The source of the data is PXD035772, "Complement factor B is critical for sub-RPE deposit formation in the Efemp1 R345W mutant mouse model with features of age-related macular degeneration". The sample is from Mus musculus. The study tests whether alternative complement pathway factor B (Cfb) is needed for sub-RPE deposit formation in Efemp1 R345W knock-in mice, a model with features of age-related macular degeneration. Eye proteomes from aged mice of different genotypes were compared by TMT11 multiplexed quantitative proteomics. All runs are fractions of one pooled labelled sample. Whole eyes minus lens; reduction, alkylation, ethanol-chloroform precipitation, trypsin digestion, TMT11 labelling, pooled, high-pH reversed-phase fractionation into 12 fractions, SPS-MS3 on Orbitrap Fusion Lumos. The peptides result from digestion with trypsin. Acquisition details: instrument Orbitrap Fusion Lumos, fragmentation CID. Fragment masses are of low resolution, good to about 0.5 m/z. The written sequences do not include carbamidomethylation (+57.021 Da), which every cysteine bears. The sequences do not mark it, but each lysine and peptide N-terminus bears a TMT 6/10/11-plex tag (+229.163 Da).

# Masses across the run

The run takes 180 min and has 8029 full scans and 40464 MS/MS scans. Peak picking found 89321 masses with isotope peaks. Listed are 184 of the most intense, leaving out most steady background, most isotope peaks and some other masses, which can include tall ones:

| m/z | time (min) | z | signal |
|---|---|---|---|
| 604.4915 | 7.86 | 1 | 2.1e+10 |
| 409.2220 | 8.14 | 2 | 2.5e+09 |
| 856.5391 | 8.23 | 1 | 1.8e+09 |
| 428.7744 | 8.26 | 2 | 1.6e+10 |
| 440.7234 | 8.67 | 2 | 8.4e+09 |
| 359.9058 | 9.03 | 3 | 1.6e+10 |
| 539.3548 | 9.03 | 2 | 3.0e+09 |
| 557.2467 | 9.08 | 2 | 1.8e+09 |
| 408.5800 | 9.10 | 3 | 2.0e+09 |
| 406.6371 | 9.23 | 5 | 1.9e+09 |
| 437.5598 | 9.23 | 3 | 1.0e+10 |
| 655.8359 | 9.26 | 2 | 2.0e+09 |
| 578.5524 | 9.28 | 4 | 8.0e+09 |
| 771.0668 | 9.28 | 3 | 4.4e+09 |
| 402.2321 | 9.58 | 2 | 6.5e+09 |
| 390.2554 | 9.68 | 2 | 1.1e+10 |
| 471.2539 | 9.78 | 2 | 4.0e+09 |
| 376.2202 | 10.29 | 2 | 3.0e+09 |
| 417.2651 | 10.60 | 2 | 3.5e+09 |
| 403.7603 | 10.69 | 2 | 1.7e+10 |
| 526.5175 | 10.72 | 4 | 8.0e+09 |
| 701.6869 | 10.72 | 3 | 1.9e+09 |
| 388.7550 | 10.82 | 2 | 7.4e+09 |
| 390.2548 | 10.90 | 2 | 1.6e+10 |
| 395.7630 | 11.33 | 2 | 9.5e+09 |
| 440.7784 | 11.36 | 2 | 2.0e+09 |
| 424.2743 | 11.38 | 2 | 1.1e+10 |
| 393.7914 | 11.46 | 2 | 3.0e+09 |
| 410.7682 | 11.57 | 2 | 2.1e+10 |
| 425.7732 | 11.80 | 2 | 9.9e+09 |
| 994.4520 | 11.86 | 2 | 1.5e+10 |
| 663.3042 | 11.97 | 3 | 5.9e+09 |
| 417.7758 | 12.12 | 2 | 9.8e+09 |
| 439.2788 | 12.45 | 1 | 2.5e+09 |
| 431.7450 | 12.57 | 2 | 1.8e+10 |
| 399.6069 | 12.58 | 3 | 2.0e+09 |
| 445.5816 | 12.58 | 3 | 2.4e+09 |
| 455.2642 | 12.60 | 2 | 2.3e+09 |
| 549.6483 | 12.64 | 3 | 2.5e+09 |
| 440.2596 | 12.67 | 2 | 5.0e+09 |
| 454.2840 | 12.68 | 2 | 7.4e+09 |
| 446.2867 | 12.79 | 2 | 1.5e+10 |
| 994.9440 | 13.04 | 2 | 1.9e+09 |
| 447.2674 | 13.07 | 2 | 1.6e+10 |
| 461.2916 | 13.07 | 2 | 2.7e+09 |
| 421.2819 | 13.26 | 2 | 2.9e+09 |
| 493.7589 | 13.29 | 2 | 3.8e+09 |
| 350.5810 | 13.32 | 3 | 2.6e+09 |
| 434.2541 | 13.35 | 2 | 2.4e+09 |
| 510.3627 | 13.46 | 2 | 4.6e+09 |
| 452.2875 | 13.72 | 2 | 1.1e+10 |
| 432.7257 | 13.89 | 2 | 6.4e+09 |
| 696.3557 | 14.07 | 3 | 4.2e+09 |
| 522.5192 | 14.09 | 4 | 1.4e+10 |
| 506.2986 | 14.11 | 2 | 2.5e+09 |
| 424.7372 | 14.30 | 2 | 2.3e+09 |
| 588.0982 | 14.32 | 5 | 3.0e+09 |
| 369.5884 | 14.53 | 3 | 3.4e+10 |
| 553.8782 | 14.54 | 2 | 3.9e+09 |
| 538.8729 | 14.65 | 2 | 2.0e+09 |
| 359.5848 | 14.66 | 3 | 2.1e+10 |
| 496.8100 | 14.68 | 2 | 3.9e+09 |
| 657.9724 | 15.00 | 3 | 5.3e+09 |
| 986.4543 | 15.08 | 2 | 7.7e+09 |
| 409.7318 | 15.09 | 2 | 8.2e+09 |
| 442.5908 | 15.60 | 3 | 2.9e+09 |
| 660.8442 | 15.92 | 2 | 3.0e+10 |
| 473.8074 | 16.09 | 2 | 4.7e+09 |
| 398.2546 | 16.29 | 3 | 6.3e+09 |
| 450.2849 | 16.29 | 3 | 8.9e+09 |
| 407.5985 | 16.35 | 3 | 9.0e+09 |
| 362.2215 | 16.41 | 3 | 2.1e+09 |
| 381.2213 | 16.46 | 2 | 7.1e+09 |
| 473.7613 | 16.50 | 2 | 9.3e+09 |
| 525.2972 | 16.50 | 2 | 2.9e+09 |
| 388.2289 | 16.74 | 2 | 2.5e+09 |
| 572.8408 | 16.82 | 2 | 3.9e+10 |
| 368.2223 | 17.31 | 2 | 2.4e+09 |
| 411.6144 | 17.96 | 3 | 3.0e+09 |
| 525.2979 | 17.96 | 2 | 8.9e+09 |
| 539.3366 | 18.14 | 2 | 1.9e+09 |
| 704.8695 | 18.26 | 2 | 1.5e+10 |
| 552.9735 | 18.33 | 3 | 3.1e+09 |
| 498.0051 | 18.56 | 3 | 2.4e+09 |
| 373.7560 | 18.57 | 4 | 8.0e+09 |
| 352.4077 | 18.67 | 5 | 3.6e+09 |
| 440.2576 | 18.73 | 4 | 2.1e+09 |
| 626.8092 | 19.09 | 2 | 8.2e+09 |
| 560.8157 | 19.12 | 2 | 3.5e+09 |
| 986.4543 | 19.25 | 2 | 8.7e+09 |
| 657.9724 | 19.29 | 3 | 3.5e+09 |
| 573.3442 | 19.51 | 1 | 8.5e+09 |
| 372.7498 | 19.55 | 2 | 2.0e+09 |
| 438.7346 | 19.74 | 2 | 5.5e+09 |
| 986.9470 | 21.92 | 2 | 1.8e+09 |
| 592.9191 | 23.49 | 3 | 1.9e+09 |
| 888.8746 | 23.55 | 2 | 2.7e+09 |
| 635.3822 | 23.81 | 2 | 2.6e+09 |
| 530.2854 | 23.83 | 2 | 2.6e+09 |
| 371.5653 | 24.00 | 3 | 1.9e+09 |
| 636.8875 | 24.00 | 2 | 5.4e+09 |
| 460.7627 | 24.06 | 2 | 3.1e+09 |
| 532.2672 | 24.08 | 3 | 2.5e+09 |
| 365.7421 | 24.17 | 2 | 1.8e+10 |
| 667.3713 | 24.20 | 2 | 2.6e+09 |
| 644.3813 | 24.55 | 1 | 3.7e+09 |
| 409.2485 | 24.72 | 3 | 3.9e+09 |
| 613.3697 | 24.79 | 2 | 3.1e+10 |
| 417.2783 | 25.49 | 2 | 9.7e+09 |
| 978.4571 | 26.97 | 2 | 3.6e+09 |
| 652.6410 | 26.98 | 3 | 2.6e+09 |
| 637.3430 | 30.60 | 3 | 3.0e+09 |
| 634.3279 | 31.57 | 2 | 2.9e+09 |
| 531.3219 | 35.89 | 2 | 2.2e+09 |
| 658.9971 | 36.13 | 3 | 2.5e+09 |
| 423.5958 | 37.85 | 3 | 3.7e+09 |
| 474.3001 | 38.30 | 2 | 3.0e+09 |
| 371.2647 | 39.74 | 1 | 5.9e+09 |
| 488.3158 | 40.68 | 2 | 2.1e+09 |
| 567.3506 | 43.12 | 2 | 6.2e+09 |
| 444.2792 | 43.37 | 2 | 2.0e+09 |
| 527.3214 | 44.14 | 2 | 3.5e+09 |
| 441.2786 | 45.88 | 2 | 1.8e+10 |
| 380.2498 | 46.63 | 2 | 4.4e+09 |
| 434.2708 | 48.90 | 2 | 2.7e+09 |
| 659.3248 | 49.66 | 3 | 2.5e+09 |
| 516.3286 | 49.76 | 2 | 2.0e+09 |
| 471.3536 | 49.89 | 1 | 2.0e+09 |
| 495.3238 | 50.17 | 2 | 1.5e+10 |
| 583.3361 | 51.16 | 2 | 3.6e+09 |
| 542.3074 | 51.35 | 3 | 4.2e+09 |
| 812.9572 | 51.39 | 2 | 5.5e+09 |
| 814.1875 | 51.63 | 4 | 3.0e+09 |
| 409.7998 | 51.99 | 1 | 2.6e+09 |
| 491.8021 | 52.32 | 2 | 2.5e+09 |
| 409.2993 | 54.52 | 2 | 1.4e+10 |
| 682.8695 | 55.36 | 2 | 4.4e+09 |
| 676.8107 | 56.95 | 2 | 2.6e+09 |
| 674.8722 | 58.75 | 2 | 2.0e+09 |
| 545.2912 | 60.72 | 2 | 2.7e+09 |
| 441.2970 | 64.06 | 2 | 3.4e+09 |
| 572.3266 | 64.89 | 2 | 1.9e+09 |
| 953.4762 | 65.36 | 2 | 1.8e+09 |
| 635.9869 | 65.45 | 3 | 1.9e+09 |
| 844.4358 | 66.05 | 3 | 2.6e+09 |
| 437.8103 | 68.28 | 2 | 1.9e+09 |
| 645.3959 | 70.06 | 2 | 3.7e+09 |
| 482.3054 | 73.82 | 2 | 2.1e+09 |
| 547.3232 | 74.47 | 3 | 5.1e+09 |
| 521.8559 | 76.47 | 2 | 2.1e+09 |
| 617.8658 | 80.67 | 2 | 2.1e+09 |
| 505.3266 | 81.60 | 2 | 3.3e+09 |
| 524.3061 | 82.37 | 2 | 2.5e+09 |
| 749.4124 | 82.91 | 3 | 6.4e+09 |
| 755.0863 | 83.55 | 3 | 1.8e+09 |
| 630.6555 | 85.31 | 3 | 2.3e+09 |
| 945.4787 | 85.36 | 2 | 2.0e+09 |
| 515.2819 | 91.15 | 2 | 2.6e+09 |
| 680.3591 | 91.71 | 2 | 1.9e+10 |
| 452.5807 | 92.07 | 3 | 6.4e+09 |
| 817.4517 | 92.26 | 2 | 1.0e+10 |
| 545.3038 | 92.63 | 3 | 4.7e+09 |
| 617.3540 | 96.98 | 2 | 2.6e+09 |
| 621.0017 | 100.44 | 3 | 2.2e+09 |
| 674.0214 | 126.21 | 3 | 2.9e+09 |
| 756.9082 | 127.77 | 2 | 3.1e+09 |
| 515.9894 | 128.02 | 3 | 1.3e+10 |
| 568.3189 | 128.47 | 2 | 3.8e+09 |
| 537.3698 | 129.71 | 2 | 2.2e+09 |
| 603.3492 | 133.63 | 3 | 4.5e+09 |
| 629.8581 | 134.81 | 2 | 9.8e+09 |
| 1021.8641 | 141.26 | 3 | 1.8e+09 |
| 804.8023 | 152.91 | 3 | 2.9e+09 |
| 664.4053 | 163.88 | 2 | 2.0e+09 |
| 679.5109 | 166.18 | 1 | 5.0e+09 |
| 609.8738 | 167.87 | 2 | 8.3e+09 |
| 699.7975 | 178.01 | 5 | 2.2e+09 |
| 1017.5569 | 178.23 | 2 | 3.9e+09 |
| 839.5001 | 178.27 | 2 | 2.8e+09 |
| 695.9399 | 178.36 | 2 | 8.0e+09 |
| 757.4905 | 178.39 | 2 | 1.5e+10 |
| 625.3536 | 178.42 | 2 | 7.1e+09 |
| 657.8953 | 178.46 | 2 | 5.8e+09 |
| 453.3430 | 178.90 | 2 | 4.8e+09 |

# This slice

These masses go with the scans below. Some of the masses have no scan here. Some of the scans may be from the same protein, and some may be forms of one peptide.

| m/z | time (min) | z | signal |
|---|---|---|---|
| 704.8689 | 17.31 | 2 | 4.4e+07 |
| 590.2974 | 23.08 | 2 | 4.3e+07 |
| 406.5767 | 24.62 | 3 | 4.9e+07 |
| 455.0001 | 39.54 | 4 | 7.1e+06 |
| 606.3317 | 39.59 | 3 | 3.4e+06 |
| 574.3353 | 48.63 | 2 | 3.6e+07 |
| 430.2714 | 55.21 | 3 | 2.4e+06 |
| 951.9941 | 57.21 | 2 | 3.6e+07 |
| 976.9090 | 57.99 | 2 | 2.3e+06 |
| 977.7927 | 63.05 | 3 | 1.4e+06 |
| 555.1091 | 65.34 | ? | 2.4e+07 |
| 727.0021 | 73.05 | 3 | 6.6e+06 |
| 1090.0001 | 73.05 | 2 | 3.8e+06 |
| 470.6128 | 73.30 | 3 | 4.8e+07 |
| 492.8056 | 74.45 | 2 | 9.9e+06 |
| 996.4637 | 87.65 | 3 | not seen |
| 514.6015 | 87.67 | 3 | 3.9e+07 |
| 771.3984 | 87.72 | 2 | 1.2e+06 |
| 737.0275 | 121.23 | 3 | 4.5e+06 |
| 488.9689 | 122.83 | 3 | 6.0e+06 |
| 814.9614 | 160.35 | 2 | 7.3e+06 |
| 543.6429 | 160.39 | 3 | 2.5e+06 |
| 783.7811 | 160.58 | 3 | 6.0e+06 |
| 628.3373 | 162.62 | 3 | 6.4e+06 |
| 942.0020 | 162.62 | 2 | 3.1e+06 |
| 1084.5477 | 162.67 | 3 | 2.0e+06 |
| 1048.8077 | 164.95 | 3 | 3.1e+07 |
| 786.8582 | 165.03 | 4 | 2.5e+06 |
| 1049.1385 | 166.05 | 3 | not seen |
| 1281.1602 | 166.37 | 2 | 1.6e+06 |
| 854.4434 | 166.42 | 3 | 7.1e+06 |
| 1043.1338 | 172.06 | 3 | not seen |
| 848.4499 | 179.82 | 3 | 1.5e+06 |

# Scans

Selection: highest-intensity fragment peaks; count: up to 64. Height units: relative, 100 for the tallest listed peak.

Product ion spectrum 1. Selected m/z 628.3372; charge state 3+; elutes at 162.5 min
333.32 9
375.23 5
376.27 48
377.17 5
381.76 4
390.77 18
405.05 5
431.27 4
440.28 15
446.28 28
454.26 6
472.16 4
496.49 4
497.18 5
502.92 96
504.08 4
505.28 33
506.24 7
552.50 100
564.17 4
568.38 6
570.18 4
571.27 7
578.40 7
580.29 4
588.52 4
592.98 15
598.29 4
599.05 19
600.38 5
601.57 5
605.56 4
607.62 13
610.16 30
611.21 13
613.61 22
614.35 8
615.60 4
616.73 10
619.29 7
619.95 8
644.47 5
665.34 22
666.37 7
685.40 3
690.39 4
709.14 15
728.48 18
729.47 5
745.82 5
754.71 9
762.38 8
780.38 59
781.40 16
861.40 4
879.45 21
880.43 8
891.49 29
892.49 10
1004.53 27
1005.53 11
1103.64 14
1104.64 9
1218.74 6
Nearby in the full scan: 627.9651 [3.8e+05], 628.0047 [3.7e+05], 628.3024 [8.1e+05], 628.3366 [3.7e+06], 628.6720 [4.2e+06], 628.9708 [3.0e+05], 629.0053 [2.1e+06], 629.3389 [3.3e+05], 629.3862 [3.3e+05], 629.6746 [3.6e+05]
Peak assignments: b8++ (552.50) | b7++ (502.92) | y4 (780.38) | y1 (376.27) | y2 (505.28) | b9++ (610.16) | b6 (891.49) | b6++ (446.28) | b7 (1004.53) | y3 (665.34) | y5 (879.45) | b5 (728.48) | y4++ (390.77) | y4 isotope (781.40) | b2-H2O or y5++ (440.28) | b8 (1103.64) | b7 isotope (1005.53) | b6 isotope (892.49) | b11++ (754.71) | y3++ (333.32) | b8 isotope (1104.64) | b4 (614.35) | y5 isotope (880.43) | y7++ (578.40) | y2 isotope (506.24) | y3 isotope (666.37) | b9 (1218.74) | y1 isotope (377.17) | b5 isotope (729.47) | y5-H2O (861.40)
Call: IDGVNYLVDCEK [99%]
Source protein: Creatine kinase S-type, mitochondrial (Ckmt2, Q6P8J7)

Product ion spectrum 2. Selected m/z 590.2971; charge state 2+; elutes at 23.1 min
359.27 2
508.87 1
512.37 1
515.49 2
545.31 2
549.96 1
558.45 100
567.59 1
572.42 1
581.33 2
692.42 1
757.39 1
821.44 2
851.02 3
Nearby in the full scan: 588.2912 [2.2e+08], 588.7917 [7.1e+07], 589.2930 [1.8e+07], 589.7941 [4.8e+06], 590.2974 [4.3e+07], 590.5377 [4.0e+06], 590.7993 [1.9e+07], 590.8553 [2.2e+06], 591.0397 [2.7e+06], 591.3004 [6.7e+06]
Peak assignments: y5 (545.31)
Call: EM(+15.99)EGELAR [90%]
Source protein: Laminin subunit gamma-2 (Lamc2, G5E874)

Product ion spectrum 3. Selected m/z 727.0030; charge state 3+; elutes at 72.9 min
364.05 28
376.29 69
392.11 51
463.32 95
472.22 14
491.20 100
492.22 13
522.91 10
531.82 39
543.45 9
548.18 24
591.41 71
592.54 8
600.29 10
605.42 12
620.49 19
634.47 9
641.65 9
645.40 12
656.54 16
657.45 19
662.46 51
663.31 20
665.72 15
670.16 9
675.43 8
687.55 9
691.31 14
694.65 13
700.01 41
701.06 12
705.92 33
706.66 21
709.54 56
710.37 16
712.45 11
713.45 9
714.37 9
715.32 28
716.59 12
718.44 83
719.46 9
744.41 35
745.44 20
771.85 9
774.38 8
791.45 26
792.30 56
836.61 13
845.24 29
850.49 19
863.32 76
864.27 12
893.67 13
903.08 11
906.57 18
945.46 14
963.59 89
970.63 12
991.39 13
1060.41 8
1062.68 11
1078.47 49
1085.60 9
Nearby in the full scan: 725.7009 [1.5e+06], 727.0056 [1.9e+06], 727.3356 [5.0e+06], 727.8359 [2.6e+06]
Peak assignments: y2 (491.20) | y10++ (718.44) | y1 (376.29) | b5 (744.41) | b5 isotope (745.44) | b4 (657.45) | y5 (850.49) | y3 (620.49) | b2 (472.22) | y2 isotope (492.22) | y8++ (605.42) | b7 (970.63) | y9++ (670.16) | b8++ or b3 (543.45) | b8 (1085.60)
Call: LEANSPEDDEDDEDK [99%]
Source protein: Anoctamin-2 (Ano2, Q8CFW1)

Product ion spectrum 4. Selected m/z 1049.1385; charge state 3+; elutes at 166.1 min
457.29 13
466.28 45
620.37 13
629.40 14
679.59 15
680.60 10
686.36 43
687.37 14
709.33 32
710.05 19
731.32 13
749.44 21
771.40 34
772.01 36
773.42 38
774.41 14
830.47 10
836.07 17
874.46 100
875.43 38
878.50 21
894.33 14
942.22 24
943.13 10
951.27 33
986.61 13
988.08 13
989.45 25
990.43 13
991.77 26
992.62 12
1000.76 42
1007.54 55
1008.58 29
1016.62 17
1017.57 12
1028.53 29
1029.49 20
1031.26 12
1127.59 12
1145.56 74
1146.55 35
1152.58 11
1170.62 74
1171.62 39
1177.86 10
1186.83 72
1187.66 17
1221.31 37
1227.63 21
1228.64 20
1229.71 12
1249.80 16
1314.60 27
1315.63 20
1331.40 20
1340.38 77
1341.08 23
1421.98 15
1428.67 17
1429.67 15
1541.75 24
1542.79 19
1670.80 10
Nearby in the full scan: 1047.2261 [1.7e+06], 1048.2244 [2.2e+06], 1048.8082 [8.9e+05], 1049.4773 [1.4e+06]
Peak assignments: y7 (874.46) | b22++ (1340.38) | y10 (1145.56) | b7 (1170.62) | b19++ (1186.83) | b6 (1007.54) | y3 (466.28) | y5 (686.36) | b15++ (1000.76) | b7 isotope (1171.62) | y7 isotope (875.43) | y6 (773.42) | b11++ (772.01) | y10 isotope (1146.55) | y9-H2O (1028.53) | b6 isotope (1008.58) | b9 (1314.60) | y8 (989.45) | b8 (1227.63) | b4 (749.44) | b5 (878.50) | b9 isotope (1315.63) | b8 isotope (1228.64) | y6 isotope (774.41) | y5 isotope (687.37) | y4 (629.40) | y8 isotope (990.43) | b2 (457.29) | b3 (620.37) | y10-H2O or b18-H2O++ (1127.59) | b7-H2O (1152.58)
Call: QVYEEEYGSN(+0.98)LEDDVVGDTSGYYQR [65%] / QVYEEEYGSNLEDDVVGDTSGYYQR at M+1 [15%] / other [20%]
Either deamidation, or the instrument picked a heavier isotope.
Source protein: Annexin A5 (Anxa5, P48036), if the peptide is right

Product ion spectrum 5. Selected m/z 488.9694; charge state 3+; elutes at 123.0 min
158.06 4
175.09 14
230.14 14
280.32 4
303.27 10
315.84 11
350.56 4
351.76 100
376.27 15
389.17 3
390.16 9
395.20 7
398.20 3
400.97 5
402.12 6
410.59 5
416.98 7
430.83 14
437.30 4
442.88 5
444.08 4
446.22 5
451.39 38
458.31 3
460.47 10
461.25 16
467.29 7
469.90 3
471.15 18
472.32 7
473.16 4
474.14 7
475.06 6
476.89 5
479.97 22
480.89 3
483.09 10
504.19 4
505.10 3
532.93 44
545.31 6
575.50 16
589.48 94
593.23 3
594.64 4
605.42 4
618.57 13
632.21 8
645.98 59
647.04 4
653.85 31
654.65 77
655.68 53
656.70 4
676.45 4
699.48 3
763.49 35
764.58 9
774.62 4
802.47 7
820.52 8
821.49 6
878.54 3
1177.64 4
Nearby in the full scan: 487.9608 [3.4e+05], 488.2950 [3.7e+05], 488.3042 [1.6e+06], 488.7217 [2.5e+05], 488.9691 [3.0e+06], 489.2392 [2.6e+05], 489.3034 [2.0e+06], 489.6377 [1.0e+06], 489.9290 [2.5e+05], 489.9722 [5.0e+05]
Peak assignments: b2++ (351.76) | b7++ (589.48) | b8++ (645.98) | b6++ (532.93) | y7 (763.49) | y4++ (230.14) | y1 (175.09) | b4++ or y8-H2O++ (430.83) | prec-H2O+++ (483.09) | y5++ (303.27) | y7 isotope (764.58) | y6 (676.45) | y5 (605.42) | b7 (1177.64) | y1-NH3 (158.06) | y4 (458.31) | y8 (878.54)
Call: KDSAFGLLR [99%]
Source protein: Serotransferrin (Tf, Q921I1)

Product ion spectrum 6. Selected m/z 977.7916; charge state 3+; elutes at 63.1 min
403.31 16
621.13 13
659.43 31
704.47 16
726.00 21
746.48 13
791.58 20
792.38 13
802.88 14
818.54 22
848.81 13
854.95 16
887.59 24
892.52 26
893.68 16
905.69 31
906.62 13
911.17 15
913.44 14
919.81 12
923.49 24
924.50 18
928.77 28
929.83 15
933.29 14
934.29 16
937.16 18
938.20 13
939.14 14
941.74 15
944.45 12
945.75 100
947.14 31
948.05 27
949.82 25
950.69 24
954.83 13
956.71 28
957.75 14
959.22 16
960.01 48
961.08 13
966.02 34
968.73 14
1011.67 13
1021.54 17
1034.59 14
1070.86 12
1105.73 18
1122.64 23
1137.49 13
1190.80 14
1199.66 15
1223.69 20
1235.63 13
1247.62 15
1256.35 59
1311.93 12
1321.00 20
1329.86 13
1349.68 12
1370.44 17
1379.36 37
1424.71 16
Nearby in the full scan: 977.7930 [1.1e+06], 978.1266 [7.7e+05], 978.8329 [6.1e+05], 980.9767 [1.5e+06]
Peak assignments: b23-H2O++ (1256.35) | b25++ (1379.36) | b17-H2O++ (947.14) | b16++ (905.69) | b4 (659.43) | y8 (892.52) | y18++ (949.82) | y10 (1122.64) | y11 (1223.69) | y7 (791.58) | y9 (1021.54) | y8 isotope (893.68) | y3 (403.31) | b15++ (854.95) | y13 (1424.71) | y6 (704.47) | b22-H2O++ (1199.66) | b8 (1034.59) | b5 (746.48) | b10 (1235.63) | b24++ (1329.86) | b18-H2O++ (1011.67) | b11 (1349.68)
Call: NDTVSSNSSNNTGNSTTETSSTLEVR [99%]
Source protein: Spermatid perinuclear RNA-binding protein (Strbp, Q91WM1)

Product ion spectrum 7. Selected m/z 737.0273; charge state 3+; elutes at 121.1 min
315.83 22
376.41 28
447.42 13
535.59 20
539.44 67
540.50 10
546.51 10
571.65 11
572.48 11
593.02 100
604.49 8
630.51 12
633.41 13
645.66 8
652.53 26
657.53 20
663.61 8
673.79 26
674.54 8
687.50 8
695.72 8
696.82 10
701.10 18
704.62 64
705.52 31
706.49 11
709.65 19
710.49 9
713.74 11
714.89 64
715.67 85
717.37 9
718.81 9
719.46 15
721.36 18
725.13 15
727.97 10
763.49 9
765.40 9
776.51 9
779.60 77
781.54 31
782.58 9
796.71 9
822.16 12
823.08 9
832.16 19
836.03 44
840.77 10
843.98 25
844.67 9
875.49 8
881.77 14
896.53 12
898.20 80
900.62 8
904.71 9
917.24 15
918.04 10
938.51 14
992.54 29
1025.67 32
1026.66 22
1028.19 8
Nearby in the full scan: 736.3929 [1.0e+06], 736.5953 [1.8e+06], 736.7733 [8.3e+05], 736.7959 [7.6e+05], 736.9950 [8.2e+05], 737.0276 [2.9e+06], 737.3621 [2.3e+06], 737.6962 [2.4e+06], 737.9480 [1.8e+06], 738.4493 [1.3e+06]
Peak assignments: b7++ (593.02) | b10++ (779.60) | y2 (539.44) | b9++ (714.89) | b11++ (836.03) | y6 (1025.67) | y4 (781.54) | y1 (376.41) | y3 (652.53) | b3++ (315.83) | y6 isotope (1026.66) | b6++ (535.59) | b8++ (657.53) | y5 (896.53) | b3 (630.51) | y2 isotope (540.50) | y4 isotope (782.58) | y4-H2O (763.49) | b4-NH3 (776.51)
Call: REDYFEDEDEIYK [99%]
Source protein: G-protein coupled receptor-associated sorting protein 2 (Gprasp2, Q8BUY8)

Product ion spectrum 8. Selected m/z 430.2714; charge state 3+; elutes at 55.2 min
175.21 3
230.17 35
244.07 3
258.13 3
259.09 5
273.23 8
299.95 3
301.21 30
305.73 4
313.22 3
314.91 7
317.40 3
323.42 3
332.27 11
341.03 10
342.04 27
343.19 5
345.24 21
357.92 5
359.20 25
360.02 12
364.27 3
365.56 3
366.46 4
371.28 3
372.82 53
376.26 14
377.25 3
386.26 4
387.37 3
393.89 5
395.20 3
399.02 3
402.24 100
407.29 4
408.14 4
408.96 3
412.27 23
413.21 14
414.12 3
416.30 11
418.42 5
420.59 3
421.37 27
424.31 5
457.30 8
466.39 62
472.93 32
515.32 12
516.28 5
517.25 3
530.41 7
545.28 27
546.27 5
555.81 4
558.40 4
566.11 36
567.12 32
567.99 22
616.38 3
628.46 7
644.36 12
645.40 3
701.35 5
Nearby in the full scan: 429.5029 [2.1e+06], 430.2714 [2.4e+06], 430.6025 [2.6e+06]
Peak assignments: y4++ (372.82) | y6++ (472.93) | b3 (545.28) | y1-NH3 (359.20) | b1 (345.24) | y1 (376.26) | b4 (644.36) | y2-NH3 (515.32) | b2 (416.30) | b6++ (457.30) | y3-NH3 (628.46) | b3 isotope (546.27) | y2-NH3 isotope (516.28) | y1 isotope (377.25)
Call: DAEVLRK [75%] / other [25%]
Source protein: Annexin A5 (Anxa5, P48036) (or a close relative), if the peptide is right

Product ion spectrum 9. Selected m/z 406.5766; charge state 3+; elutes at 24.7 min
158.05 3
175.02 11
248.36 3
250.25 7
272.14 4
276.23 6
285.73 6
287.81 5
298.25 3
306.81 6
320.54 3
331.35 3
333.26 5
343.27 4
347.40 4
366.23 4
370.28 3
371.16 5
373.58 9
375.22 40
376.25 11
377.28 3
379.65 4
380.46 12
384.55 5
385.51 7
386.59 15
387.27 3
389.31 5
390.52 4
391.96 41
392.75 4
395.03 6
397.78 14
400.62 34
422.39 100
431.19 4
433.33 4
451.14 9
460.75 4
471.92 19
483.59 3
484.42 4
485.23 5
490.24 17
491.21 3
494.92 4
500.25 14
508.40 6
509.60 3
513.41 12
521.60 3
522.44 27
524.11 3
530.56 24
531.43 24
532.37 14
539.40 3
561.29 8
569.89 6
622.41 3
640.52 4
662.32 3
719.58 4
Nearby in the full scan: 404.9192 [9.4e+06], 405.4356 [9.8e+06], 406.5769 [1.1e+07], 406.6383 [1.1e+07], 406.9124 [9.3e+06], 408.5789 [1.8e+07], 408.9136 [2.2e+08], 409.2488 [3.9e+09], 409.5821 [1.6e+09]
Peak assignments: b6++ (422.39) | y3 (375.22) | prec-H2O+++ (400.62) | b8++ (522.44) | b7++ (471.92) | y4 (490.24) | b8-H2O++ (513.41) | y3 isotope (376.25) | y1 (175.02) | y5 (561.29) | y2 (276.23) | b1 (343.27) | y6 (662.32) | y4 isotope (491.21)
Call: LRGTADVTR [99%]
Source protein: Solute carrier family 2, facilitated glucose transporter member 1 (Slc2a1, P17809)

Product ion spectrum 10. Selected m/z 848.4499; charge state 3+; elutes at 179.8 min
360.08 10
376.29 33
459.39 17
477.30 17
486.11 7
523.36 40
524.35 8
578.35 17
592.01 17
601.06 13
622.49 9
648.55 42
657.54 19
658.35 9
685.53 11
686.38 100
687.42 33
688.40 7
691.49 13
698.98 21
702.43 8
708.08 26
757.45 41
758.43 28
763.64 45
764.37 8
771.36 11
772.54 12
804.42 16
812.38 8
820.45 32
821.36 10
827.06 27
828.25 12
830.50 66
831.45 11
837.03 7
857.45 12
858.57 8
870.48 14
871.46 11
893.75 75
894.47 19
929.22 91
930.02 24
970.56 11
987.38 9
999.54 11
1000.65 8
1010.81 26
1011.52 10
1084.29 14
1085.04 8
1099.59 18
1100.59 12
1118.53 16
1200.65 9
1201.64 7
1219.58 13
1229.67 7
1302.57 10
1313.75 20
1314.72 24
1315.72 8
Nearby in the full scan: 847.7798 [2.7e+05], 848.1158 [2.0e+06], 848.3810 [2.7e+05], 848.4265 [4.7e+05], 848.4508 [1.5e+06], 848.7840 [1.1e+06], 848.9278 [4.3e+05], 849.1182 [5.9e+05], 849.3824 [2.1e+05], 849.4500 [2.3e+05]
Peak assignments: y3 (686.38) | b15++ (929.22) | b14++ (893.75) | b12-H2O++ (763.64) | b10-H2O++ (648.55) | y4 (757.45) | y2 (523.36) | y3 isotope (687.42) | y1 (376.29) | b16++ (1010.81) | b11++ (708.08) | b11-H2O++ (698.98) | b10 (1313.75) | b10++ (657.54) | b8 (1099.59) | b9-H2O++ (592.01) | y5 (870.48) | b17++ (1084.29) | b9++ (601.06) | b6 (857.45) | b8 isotope (1100.59) | b12++ (772.54) | y6 (999.54) | b7 (970.56) | b9 (1200.65) | y6 isotope (1000.65) | y2 isotope (524.35) | b6 isotope (858.57) | y8 (1229.67) | b13++ (837.03) | b9 isotope (1201.64)
Call: ADLEAQLETLTEELAYM(+15.99)K at M+1 [99%]
Source protein: Keratin, type I cytoskeletal 12 (Krt12, Q64291) (or a close relative)

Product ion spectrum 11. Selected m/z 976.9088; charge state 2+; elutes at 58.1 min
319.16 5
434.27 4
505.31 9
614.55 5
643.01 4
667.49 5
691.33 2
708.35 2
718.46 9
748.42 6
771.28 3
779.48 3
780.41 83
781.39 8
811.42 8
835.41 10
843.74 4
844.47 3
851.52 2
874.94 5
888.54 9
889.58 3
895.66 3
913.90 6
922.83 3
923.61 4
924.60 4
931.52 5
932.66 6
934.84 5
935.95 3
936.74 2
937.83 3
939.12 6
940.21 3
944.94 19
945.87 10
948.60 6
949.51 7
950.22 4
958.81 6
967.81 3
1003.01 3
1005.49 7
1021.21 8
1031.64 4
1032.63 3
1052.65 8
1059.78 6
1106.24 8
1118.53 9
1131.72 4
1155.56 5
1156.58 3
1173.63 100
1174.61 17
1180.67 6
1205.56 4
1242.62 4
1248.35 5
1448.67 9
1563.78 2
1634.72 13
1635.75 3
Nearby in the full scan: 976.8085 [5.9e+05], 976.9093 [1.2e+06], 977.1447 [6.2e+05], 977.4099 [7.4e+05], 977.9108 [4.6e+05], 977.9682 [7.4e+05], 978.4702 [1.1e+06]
Peak assignments: y12 (1173.63) | b4 (780.41) | y12 isotope (1174.61) | b13 (1634.72) | y8 (835.41) | y14 (1448.67) | b8 (1118.53) | b2 (505.31) | b4 isotope (781.39) | y7 (748.42) | y3 (319.16) | y9-NH3 (931.52) | y12-H2O (1155.56) | y4 (434.27) | b9 (1205.56) | b13 isotope (1635.75) | y6 (691.33) | y15 (1563.78)
Call: CDCDPAGISGPCDSGR [99%]
Source protein: Laminin subunit gamma-2 (Lamc2, G5E874)

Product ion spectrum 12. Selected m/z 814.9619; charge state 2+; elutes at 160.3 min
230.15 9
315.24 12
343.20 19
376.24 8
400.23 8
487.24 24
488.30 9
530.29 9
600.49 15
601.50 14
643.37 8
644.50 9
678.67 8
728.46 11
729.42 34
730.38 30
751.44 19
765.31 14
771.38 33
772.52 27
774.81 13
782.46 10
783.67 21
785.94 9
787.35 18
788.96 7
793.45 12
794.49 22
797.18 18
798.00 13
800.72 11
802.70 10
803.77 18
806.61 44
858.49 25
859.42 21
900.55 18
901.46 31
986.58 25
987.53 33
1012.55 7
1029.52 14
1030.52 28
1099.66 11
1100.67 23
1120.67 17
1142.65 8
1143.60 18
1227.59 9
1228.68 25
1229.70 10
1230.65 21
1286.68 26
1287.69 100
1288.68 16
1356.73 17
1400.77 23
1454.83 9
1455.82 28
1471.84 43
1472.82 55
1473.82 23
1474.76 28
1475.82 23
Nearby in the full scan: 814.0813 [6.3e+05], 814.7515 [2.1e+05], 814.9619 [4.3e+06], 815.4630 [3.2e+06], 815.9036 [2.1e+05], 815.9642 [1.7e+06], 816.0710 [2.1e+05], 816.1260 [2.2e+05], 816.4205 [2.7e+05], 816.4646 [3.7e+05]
Peak assignments: b5 (729.42) | y6 (771.38) | y11 (1286.68) | b6 (858.49) | b7 (986.58) | b3 (487.24) | b1 (343.20) | y7 (900.55) | b4 (600.49) | y8 (1029.52) | a1 (315.24) | b8 (1099.66) | y10 (1229.70) | y4 (530.29) | b3 isotope (488.30) | b9 (1227.59) | b11 (1454.83) | y5 (643.37) | y9 (1142.65) | b2 (400.23) | y8-NH3 (1012.55)
Call: IGSLEEQLQQVR [99%]
Source protein: Keratin, type I cytoskeletal 12 (Krt12, Q64291) (or a close relative)

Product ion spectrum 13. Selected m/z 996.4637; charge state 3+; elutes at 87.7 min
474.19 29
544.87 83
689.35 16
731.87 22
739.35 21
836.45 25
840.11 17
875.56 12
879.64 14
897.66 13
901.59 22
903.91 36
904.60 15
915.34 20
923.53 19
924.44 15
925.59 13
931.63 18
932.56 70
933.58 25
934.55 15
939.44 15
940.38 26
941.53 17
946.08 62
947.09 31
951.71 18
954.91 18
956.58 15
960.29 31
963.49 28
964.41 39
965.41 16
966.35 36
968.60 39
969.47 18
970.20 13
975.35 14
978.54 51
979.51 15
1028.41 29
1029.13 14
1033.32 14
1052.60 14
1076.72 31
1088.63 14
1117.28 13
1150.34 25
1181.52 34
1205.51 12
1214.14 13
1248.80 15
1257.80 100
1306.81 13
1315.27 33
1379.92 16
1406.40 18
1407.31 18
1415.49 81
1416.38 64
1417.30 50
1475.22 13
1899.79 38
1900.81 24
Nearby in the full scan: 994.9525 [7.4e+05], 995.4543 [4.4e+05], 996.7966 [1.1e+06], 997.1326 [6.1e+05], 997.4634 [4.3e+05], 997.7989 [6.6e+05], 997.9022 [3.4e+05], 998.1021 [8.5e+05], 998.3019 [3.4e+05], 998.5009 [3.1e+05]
Peak assignments: y20++ (1257.80) | y7++ (544.87) | y6 (932.56) | y15++ (968.60) | b15 (1899.79) | y14++ (903.91) | b8 (1181.52) | y21++ (1315.27) | y17++ (1076.72) | b16++ (1028.41) | b2 (474.19) | y6 isotope (933.58) | b5 (836.45) | y18++ (1150.34) | b15 isotope (1900.81) | y10++ (731.87) | b6 (923.53) | y12++ (840.11) | b4 (689.35) | y20-H2O++ (1248.80) | y16++ (1033.32) | b7 (1052.60) | y7 (1088.63) | y19++ (1214.14) | b21++ (1306.81) | y13++ (875.56) | b19++ (1205.51)
Call: EDSQFSEEGASECVDRPPCTTK [99%]
Source protein: Endosome/lysosome-associated apoptosis and autophagy regulator family member 2 (Elapor2, Q3UZV7)

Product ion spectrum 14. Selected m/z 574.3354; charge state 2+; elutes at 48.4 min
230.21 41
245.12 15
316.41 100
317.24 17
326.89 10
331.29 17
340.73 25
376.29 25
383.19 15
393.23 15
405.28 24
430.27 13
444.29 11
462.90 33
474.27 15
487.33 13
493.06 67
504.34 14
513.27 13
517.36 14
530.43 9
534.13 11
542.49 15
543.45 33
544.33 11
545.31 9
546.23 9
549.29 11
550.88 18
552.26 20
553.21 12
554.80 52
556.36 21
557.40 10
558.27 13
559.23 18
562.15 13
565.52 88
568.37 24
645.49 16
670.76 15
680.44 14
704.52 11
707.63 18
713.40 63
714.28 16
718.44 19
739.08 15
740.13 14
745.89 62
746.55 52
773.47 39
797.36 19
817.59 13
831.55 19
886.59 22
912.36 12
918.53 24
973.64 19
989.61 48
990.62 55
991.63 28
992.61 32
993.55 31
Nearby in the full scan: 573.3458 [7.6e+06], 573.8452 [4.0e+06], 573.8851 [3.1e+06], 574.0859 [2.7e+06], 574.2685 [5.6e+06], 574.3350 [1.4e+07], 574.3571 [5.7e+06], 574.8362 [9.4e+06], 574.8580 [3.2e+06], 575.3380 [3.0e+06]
Peak assignments: y5++ (316.41) | prec-H2O++ (565.52) | b5 (773.47) | b6 (886.59) | y7 (831.55) | b7 (973.64) | y6 (718.44) | b4 (645.49) | b3 (517.36) | b2 (430.27)
Call: SLSQQLSR [99%]
Source protein: Laminin subunit gamma-2 (Lamc2, G5E874)

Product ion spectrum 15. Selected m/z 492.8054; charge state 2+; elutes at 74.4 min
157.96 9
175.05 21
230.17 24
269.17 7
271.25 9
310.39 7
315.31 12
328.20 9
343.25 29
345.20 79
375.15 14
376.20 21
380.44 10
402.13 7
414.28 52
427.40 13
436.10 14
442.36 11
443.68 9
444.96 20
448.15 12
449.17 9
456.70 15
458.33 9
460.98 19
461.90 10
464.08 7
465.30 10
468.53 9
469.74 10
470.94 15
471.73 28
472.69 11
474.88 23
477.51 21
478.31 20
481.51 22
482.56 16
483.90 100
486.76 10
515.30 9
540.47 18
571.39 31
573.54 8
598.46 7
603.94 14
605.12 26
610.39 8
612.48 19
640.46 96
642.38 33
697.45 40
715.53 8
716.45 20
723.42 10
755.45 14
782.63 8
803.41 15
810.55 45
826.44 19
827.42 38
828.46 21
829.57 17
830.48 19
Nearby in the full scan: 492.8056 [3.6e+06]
Peak assignments: prec-H2O++ (483.90) | b4 (640.46) | y3 (345.20) | b2 (414.28) | b6 (810.55) | b5 (697.45) | y6 (642.38) | y5 (571.39) | b1 (343.25) | y1 (175.05) | a1 (315.31) | y3-NH3 (328.20)
Call: LAPEGLR [90%]
Source protein: Histone-lysine N-methyltransferase 2D (Kmt2d, Q6PDK2)

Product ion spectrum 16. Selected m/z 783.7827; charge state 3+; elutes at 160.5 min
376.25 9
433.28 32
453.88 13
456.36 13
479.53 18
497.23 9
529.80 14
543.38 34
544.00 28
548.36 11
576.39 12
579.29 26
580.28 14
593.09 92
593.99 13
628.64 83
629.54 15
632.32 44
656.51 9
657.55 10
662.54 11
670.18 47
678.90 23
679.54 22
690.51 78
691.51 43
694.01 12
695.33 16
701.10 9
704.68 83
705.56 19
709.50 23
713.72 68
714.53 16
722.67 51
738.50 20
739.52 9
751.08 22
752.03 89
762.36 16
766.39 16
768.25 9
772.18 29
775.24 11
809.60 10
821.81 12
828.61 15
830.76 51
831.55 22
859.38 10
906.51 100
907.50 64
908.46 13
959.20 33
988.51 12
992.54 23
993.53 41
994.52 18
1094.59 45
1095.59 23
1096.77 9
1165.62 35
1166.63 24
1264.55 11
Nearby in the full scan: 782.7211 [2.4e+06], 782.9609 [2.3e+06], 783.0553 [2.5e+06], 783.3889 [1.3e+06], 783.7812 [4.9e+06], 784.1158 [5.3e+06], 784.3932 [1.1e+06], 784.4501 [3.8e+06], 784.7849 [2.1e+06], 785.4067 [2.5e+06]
Peak assignments: y6 (906.51) | b9++ (593.09) | b10++ (628.64) | b4 (690.51) | y6 isotope (907.50) | b12++ (722.67) | y14++ (830.76) | b11-H2O++ or y17+++ (670.18) | y8 (1094.59) | b4 isotope (691.51) | y7 (993.53) | y9 (1165.62) | b8++ (543.38) | b16++ (959.20) | y2 (433.28) | y9 isotope (1166.63) | y8 isotope (1095.59) | b11++ (678.90) | y7 isotope (994.52) | b7++ (479.53) | y4 (695.33) | b2 (456.36) | y6++ (453.88) | y10 (1264.55) | y3 (548.36) | y5 (809.60) | y1 (376.25)
Call: LLPHPGLQVATSPNFDGK [99%]
Source protein: Atlastin-3 (Atl3, Q91YH5)

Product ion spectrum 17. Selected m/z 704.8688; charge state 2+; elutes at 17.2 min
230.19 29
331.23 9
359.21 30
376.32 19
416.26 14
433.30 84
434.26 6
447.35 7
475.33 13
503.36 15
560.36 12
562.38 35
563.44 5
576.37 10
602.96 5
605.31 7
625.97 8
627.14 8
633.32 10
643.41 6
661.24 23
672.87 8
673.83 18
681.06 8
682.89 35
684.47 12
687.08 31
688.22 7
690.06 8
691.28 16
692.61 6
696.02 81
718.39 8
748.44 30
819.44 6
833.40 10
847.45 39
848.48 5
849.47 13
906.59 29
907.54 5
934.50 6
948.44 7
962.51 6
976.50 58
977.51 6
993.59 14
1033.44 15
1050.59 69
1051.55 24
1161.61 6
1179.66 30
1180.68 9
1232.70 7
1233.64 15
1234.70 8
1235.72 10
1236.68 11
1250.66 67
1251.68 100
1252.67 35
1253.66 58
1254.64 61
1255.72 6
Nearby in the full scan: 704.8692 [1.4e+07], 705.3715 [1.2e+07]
Peak assignments: y2 (433.30) | prec-H2O++ (696.02) | y9 (1050.59) | b8 (976.50) | b7 (847.45) | y3 (562.38) | b1 (359.21) | y5 (748.44) | y7 (906.59) | y9 isotope (1051.55) | b5 (661.24) | y1 (376.32) | y4 (691.28) | b3 (503.36) | b9 (1033.44) | b2 (416.26) | y8 (993.59) | y6 (849.47) | a3 (475.33) | b4 (560.36) | a1 (331.23) | b6 (718.39) | a8 (948.44) | b8 isotope (977.51) | y2 isotope (434.26) | b5-H2O (643.41) | a7 (819.44) | y7 isotope (907.54) | y3 isotope (563.44) | b7 isotope (848.48)
Call: EGSGTGEEGK [99%]
Source protein: Exocyst complex component 8 (Exoc8, Q6PGF7)

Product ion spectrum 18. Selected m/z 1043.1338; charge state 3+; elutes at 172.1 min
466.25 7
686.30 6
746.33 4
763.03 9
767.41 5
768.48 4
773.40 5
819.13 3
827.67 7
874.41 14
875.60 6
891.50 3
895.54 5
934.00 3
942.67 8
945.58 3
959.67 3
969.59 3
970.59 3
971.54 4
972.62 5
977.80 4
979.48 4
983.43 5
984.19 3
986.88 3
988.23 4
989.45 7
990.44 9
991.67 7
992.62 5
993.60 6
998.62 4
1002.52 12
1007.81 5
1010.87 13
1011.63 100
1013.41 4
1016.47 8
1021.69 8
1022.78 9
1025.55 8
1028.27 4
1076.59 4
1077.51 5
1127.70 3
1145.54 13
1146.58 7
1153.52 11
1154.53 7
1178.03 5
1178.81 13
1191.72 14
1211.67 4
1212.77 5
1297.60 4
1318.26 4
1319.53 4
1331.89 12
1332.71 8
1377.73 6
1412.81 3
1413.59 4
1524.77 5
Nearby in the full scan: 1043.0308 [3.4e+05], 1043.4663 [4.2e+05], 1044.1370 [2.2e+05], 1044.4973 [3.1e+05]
Peak assignments: y7 (874.41) | y10 (1145.54) | b22++ (1331.89) | b7 (1153.52) | b11++ (763.03) | b6 (990.44) | y3 (466.25) | b7 isotope (1154.53) | y8 (989.45) | y10 isotope (1146.58) | y7 isotope (875.60) | y5 (686.30) | b11 (1524.77) | y6 (773.40) | b19++ (1178.03) | b9 (1297.60) | y17++ (959.67)
Call: Q(-17.03)VYEEEYGSNLEDDVVGDTSGYYQR [25%] / QVYEEEYGSN(-17.03)LEDDVVGDTSGYYQR [10%] / other [65%]
The fragments leave the site open.
Source protein: Annexin A5 (Anxa5, P48036), if the peptide is right

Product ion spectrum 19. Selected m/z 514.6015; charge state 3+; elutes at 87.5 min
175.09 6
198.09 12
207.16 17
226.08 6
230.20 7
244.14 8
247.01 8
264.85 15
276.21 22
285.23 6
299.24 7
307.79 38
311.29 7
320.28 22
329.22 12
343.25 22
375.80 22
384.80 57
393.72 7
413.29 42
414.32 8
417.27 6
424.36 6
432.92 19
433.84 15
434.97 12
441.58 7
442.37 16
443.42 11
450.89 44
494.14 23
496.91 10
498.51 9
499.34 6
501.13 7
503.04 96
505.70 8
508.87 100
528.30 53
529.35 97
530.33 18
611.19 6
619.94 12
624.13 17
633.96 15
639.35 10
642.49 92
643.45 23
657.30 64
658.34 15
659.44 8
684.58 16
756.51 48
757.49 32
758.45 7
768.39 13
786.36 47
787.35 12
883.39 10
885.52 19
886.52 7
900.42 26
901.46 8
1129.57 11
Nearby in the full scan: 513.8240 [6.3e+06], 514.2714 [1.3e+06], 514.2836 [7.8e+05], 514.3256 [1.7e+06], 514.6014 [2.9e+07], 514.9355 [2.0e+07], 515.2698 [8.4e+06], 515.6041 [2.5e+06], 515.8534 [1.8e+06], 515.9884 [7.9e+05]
Peak assignments: prec-H2O+++ (508.87) | b2 (529.35) | b3 (642.49) | y5 (657.30) | y4 (528.30) | b4 (756.51) | y6 (786.36) | y7++ (450.89) | y3 (413.29) | y7 (900.42) | b3 isotope (643.45) | y2 (276.21) | y5-H2O++ (320.28) | b1 (343.25) | b5 (885.52) | b2 isotope (530.33) | y3++ (207.16) | b9++ (684.58) | b8++ (633.96) | y5 isotope (658.34) | y4++ (264.85) | y6-H2O (768.39) | y6 isotope (787.35) | y5++ (329.22) | b7 (1129.57) | y7-NH3 (883.39) | y5-H2O (639.35) | y7 isotope (901.46) | y3 isotope (414.32) | y6++ (393.72) | b5 isotope (886.52) | y1 (175.09)
Call: IWINEEDHTR [99%]
Source protein: Creatine kinase S-type, mitochondrial (Ckmt2, Q6P8J7)

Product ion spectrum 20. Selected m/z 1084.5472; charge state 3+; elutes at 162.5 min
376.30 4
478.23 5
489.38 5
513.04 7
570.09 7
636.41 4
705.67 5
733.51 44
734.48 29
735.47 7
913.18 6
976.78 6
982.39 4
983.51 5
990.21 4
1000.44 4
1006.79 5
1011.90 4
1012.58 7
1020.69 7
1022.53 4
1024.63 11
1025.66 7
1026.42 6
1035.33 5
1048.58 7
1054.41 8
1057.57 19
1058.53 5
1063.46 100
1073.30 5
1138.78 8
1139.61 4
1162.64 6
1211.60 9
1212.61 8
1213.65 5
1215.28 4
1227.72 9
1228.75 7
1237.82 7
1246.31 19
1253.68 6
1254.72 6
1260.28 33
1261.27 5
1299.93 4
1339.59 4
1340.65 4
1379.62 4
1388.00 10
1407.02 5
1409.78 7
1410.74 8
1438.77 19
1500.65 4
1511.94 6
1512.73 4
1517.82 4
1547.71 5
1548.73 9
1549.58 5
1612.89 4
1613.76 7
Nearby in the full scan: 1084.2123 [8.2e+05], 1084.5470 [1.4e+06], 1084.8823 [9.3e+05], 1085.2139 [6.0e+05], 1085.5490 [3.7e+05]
Peak assignments: y4 (733.51) | y7 (1024.63) | b9 (1211.60) | y8 (1138.78) | b9 isotope (1212.61) | y7 isotope (1025.66) | y16++ (1020.69) | y11 (1409.78) | b19++ (1162.64) | y9 (1253.68) | b7 (983.51) | y2 (489.38) | b2 (478.23) | y8 isotope (1139.61) | y3 (636.41) | y1 (376.30) | b10 (1339.59) | b10 isotope (1340.65) | b12 (1612.89)
Call: M(+15.99)TPSGYTLDQCIQTGVDNPGHPFIK at M+1 [40%] / M(+15.99)TPSGYTLDQ(+0.98)CIQTGVDNPGHPFIK [20%] / M(+15.99)TPSGYTLDQCIQTGVDN(+0.98)PGHPFIK [20%] / other [20%]
Source protein: Creatine kinase S-type, mitochondrial (Ckmt2, Q6P8J7), if the peptide is right

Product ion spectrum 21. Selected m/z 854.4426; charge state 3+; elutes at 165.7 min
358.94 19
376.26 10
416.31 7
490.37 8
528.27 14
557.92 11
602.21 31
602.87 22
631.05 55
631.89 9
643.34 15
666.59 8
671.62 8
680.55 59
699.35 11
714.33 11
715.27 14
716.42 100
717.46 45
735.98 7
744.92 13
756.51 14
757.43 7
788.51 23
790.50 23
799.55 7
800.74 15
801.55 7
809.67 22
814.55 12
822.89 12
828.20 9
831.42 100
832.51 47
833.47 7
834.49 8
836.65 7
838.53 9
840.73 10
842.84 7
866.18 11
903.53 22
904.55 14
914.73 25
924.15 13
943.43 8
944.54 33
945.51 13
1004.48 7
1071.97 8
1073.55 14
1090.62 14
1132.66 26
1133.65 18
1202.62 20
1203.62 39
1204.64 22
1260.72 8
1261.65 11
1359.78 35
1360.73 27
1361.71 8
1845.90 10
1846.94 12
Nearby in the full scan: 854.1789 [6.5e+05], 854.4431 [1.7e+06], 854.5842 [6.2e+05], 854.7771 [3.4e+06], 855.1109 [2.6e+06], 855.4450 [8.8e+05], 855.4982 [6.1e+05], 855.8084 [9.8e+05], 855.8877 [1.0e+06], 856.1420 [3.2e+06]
Peak assignments: y4 (716.42) | y5 (831.42) | b11++ (680.55) | b10++ (631.05) | y5 isotope (832.51) | y4 isotope (717.46) | b9 (1203.62) | b11 (1359.78) | y6 (944.54) | b9++ (602.21) | b11 isotope (1360.73) | b8 (1132.66) | b15-H2O++ (914.73) | b9 isotope (1204.64) | b13++ (809.67) | b6 (903.53) | y8 (1202.62) | y4++ (358.94) | b8 isotope (1133.65) | b4 (643.34) | b3 (528.27) | b5 (756.51) | y7 (1073.55) | b6 isotope (904.55) | y11++ (715.27) | b12++ (744.92) | y6 isotope (945.51) | b15 isotope (1846.94) | b14++ (866.18) | y4-NH3 (699.35) | y1 (376.26) | b15 (1845.90) | b10 (1260.72) | y2 (490.37) | y5++ (416.31) | b7 (1004.48) | b12-H2O++ (735.98) | b5 isotope (757.43)
Call: NIADLM(+15.99)TQAGVEELDPENK [99%]
Source protein: Heat shock factor-binding protein 1 (Hsbp1, Q9CQZ1)

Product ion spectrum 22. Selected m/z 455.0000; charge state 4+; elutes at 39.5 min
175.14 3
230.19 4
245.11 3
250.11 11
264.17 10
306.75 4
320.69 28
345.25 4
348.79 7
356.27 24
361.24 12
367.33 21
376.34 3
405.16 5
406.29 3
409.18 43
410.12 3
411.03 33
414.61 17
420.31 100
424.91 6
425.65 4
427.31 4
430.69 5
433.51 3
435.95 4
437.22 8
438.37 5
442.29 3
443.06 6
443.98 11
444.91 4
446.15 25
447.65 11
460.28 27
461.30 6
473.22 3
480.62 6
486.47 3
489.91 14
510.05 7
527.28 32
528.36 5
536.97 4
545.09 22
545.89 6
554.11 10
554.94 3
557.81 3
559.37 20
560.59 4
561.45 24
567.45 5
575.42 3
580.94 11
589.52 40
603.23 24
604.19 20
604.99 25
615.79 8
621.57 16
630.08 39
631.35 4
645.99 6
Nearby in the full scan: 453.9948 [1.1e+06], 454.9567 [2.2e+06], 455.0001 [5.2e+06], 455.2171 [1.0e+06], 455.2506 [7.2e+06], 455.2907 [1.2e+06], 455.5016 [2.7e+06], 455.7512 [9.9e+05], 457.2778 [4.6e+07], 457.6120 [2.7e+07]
Peak assignments: b5++ or b9+++ (420.31) | y11++ (589.52) | b9++ (630.08) | b2 (527.28) | b3++ (320.69) | y4 (460.28) | b8++ (561.45) | b4++ (356.27) | y5 (559.37) | y9++ (489.91) | y3 (361.24) | y10++ (554.11) | b2++ (264.17) | y4 isotope (461.30) | b2 isotope (528.36) | y1 (175.14)
Call: CHLAQAPNHVVVSR [99%]
Source protein: Serotransferrin (Tf, Q921I1)

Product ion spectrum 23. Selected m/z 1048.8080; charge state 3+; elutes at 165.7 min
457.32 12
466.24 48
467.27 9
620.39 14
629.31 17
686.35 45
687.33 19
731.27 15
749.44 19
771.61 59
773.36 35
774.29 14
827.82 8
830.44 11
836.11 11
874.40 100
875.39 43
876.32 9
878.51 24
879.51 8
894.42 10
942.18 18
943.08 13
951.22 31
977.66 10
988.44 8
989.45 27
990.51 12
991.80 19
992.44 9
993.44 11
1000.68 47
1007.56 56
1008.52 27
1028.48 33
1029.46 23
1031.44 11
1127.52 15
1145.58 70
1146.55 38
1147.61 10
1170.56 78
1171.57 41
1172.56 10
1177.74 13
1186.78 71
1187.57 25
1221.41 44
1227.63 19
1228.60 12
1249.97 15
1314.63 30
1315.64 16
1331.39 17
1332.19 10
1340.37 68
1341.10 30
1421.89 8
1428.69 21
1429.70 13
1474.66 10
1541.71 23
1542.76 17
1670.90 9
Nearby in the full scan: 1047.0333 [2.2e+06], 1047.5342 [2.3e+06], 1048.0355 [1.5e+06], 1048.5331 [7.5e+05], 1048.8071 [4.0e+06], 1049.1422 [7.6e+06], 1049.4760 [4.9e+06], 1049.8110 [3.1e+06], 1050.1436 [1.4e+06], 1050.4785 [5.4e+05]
Peak assignments: y7 (874.40) | b7 (1170.56) | b19++ (1186.78) | y10 (1145.58) | b22++ (1340.37) | b11++ (771.61) | b6 (1007.56) | y3 (466.24) | b15++ (1000.68) | y5 (686.35) | y7 isotope (875.39) | b7 isotope (1171.57) | y10 isotope (1146.55) | y6 (773.36) | y9-H2O (1028.48) | b14++ (951.22) | b9 (1314.63) | y8 (989.45) | b6 isotope (1008.52) | b5 (878.51) | b11 (1541.71) | b10 (1428.69) | y5 isotope (687.33) | b8 (1227.63) | b4 (749.44) | y4 (629.31) | b11 isotope (1542.76) | b9 isotope (1315.64) | y6 isotope (774.29) | b3 (620.39) | b19-H2O++ (1177.74) | b10 isotope (1429.70) | b2 (457.32) | b8 isotope (1228.60) | b12++ (836.11) | y13 (1474.66) | b12 (1670.90) | y3 isotope (467.27) | b5 isotope (879.51) | b23++ (1421.89)
Call: QVYEEEYGSNLEDDVVGDTSGYYQR [99%]
Source protein: Annexin A5 (Anxa5, P48036)

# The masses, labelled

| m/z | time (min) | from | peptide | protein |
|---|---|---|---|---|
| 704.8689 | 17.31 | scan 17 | EGSGTGEEGK | Exoc8 |
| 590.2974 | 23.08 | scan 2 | EM(+15.99)EGELAR | Lamc2 |
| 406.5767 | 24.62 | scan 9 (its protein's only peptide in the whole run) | LRGTADVTR | Slc2a1 (rests on one peptide) |
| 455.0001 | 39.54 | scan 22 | CHLAQAPNHVVVSR | Tf |
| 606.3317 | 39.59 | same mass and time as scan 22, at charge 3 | CHLAQAPNHVVVSR | Tf |
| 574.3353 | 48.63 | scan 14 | SLSQQLSR | Lamc2 |
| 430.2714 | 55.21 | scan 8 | DAEVLRK (uncertain) | Anxa5 (or a close relative), if the peptide is right |
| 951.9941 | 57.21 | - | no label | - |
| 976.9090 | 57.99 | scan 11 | CDCDPAGISGPCDSGR | Lamc2 |
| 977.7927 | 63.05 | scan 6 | NDTVSSNSSNNTGNSTTETSSTLEVR | Strbp |
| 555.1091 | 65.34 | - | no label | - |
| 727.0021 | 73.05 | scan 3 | LEANSPEDDEDDEDK | Ano2 |
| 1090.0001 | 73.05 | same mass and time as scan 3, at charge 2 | LEANSPEDDEDDEDK | Ano2 |
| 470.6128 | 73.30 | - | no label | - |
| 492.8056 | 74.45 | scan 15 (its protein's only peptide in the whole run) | LAPEGLR | Kmt2d (rests on one peptide) |
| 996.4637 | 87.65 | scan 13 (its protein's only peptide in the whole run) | EDSQFSEEGASECVDRPPCTTK | Elapor2 (rests on one peptide) |
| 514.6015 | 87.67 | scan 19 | IWINEEDHTR | Ckmt2 |
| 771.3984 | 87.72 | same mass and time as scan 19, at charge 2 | IWINEEDHTR | Ckmt2 |
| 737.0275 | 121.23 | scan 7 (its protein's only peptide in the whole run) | REDYFEDEDEIYK | Gprasp2 (rests on one peptide) |
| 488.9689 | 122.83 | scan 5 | KDSAFGLLR | Tf |
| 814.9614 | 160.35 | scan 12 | IGSLEEQLQQVR | Krt12 (or a close relative) |
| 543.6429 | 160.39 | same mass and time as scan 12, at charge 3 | IGSLEEQLQQVR | Krt12 (or a close relative) |
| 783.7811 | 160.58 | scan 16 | LLPHPGLQVATSPNFDGK | Atl3 |
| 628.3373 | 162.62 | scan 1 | IDGVNYLVDCEK | Ckmt2 |
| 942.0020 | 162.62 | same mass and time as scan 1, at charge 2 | IDGVNYLVDCEK | Ckmt2 |
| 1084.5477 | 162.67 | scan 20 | M(+15.99)TPSGYTLDQCIQTGVDNPGHPFIK at M+1 (only a guess) | Ckmt2, if the peptide is right |
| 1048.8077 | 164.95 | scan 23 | QVYEEEYGSNLEDDVVGDTSGYYQR | Anxa5 |
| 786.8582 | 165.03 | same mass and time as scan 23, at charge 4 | QVYEEEYGSNLEDDVVGDTSGYYQR | Anxa5 |
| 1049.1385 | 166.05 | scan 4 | QVYEEEYGSN(+0.98)LEDDVVGDTSGYYQR (uncertain) | Anxa5, if the peptide is right |
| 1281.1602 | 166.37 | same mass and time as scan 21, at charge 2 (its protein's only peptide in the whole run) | NIADLM(+15.99)TQAGVEELDPENK | Hsbp1 (rests on one peptide) |
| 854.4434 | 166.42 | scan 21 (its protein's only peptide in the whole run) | NIADLM(+15.99)TQAGVEELDPENK | Hsbp1 (rests on one peptide) |
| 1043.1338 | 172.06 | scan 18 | Q(-17.03)VYEEEYGSNLEDDVVGDTSGYYQR (only a guess) | Anxa5, if the peptide is right |
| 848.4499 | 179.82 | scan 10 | ADLEAQLETLTEELAYM(+15.99)K at M+1 | Krt12 (or a close relative) |

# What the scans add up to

- Scans 1 and 19: 2 peptides of Creatine kinase S-type, mitochondrial (Ckmt2, Q6P8J7). These scans cover residues 261-270 and 388-399 of its 419 residues. Scan 20 may belong here too.
- Scans 2, 11 and 14: 3 peptides of Laminin subunit gamma-2 (Lamc2, G5E874). These scans cover residues 139-154, 826-833 and 1055-1062 of its 1193 residues.
- Scans 5 and 22: 2 peptides of Serotransferrin (Tf, Q921I1). These scans cover residues 315-323 and 597-610 of its 697 residues.
- Scans 10 and 12: 2 peptides of Keratin, type I cytoskeletal 12 (Krt12, Q64291). These scans cover residues 240-257 and 384-395 of its 487 residues.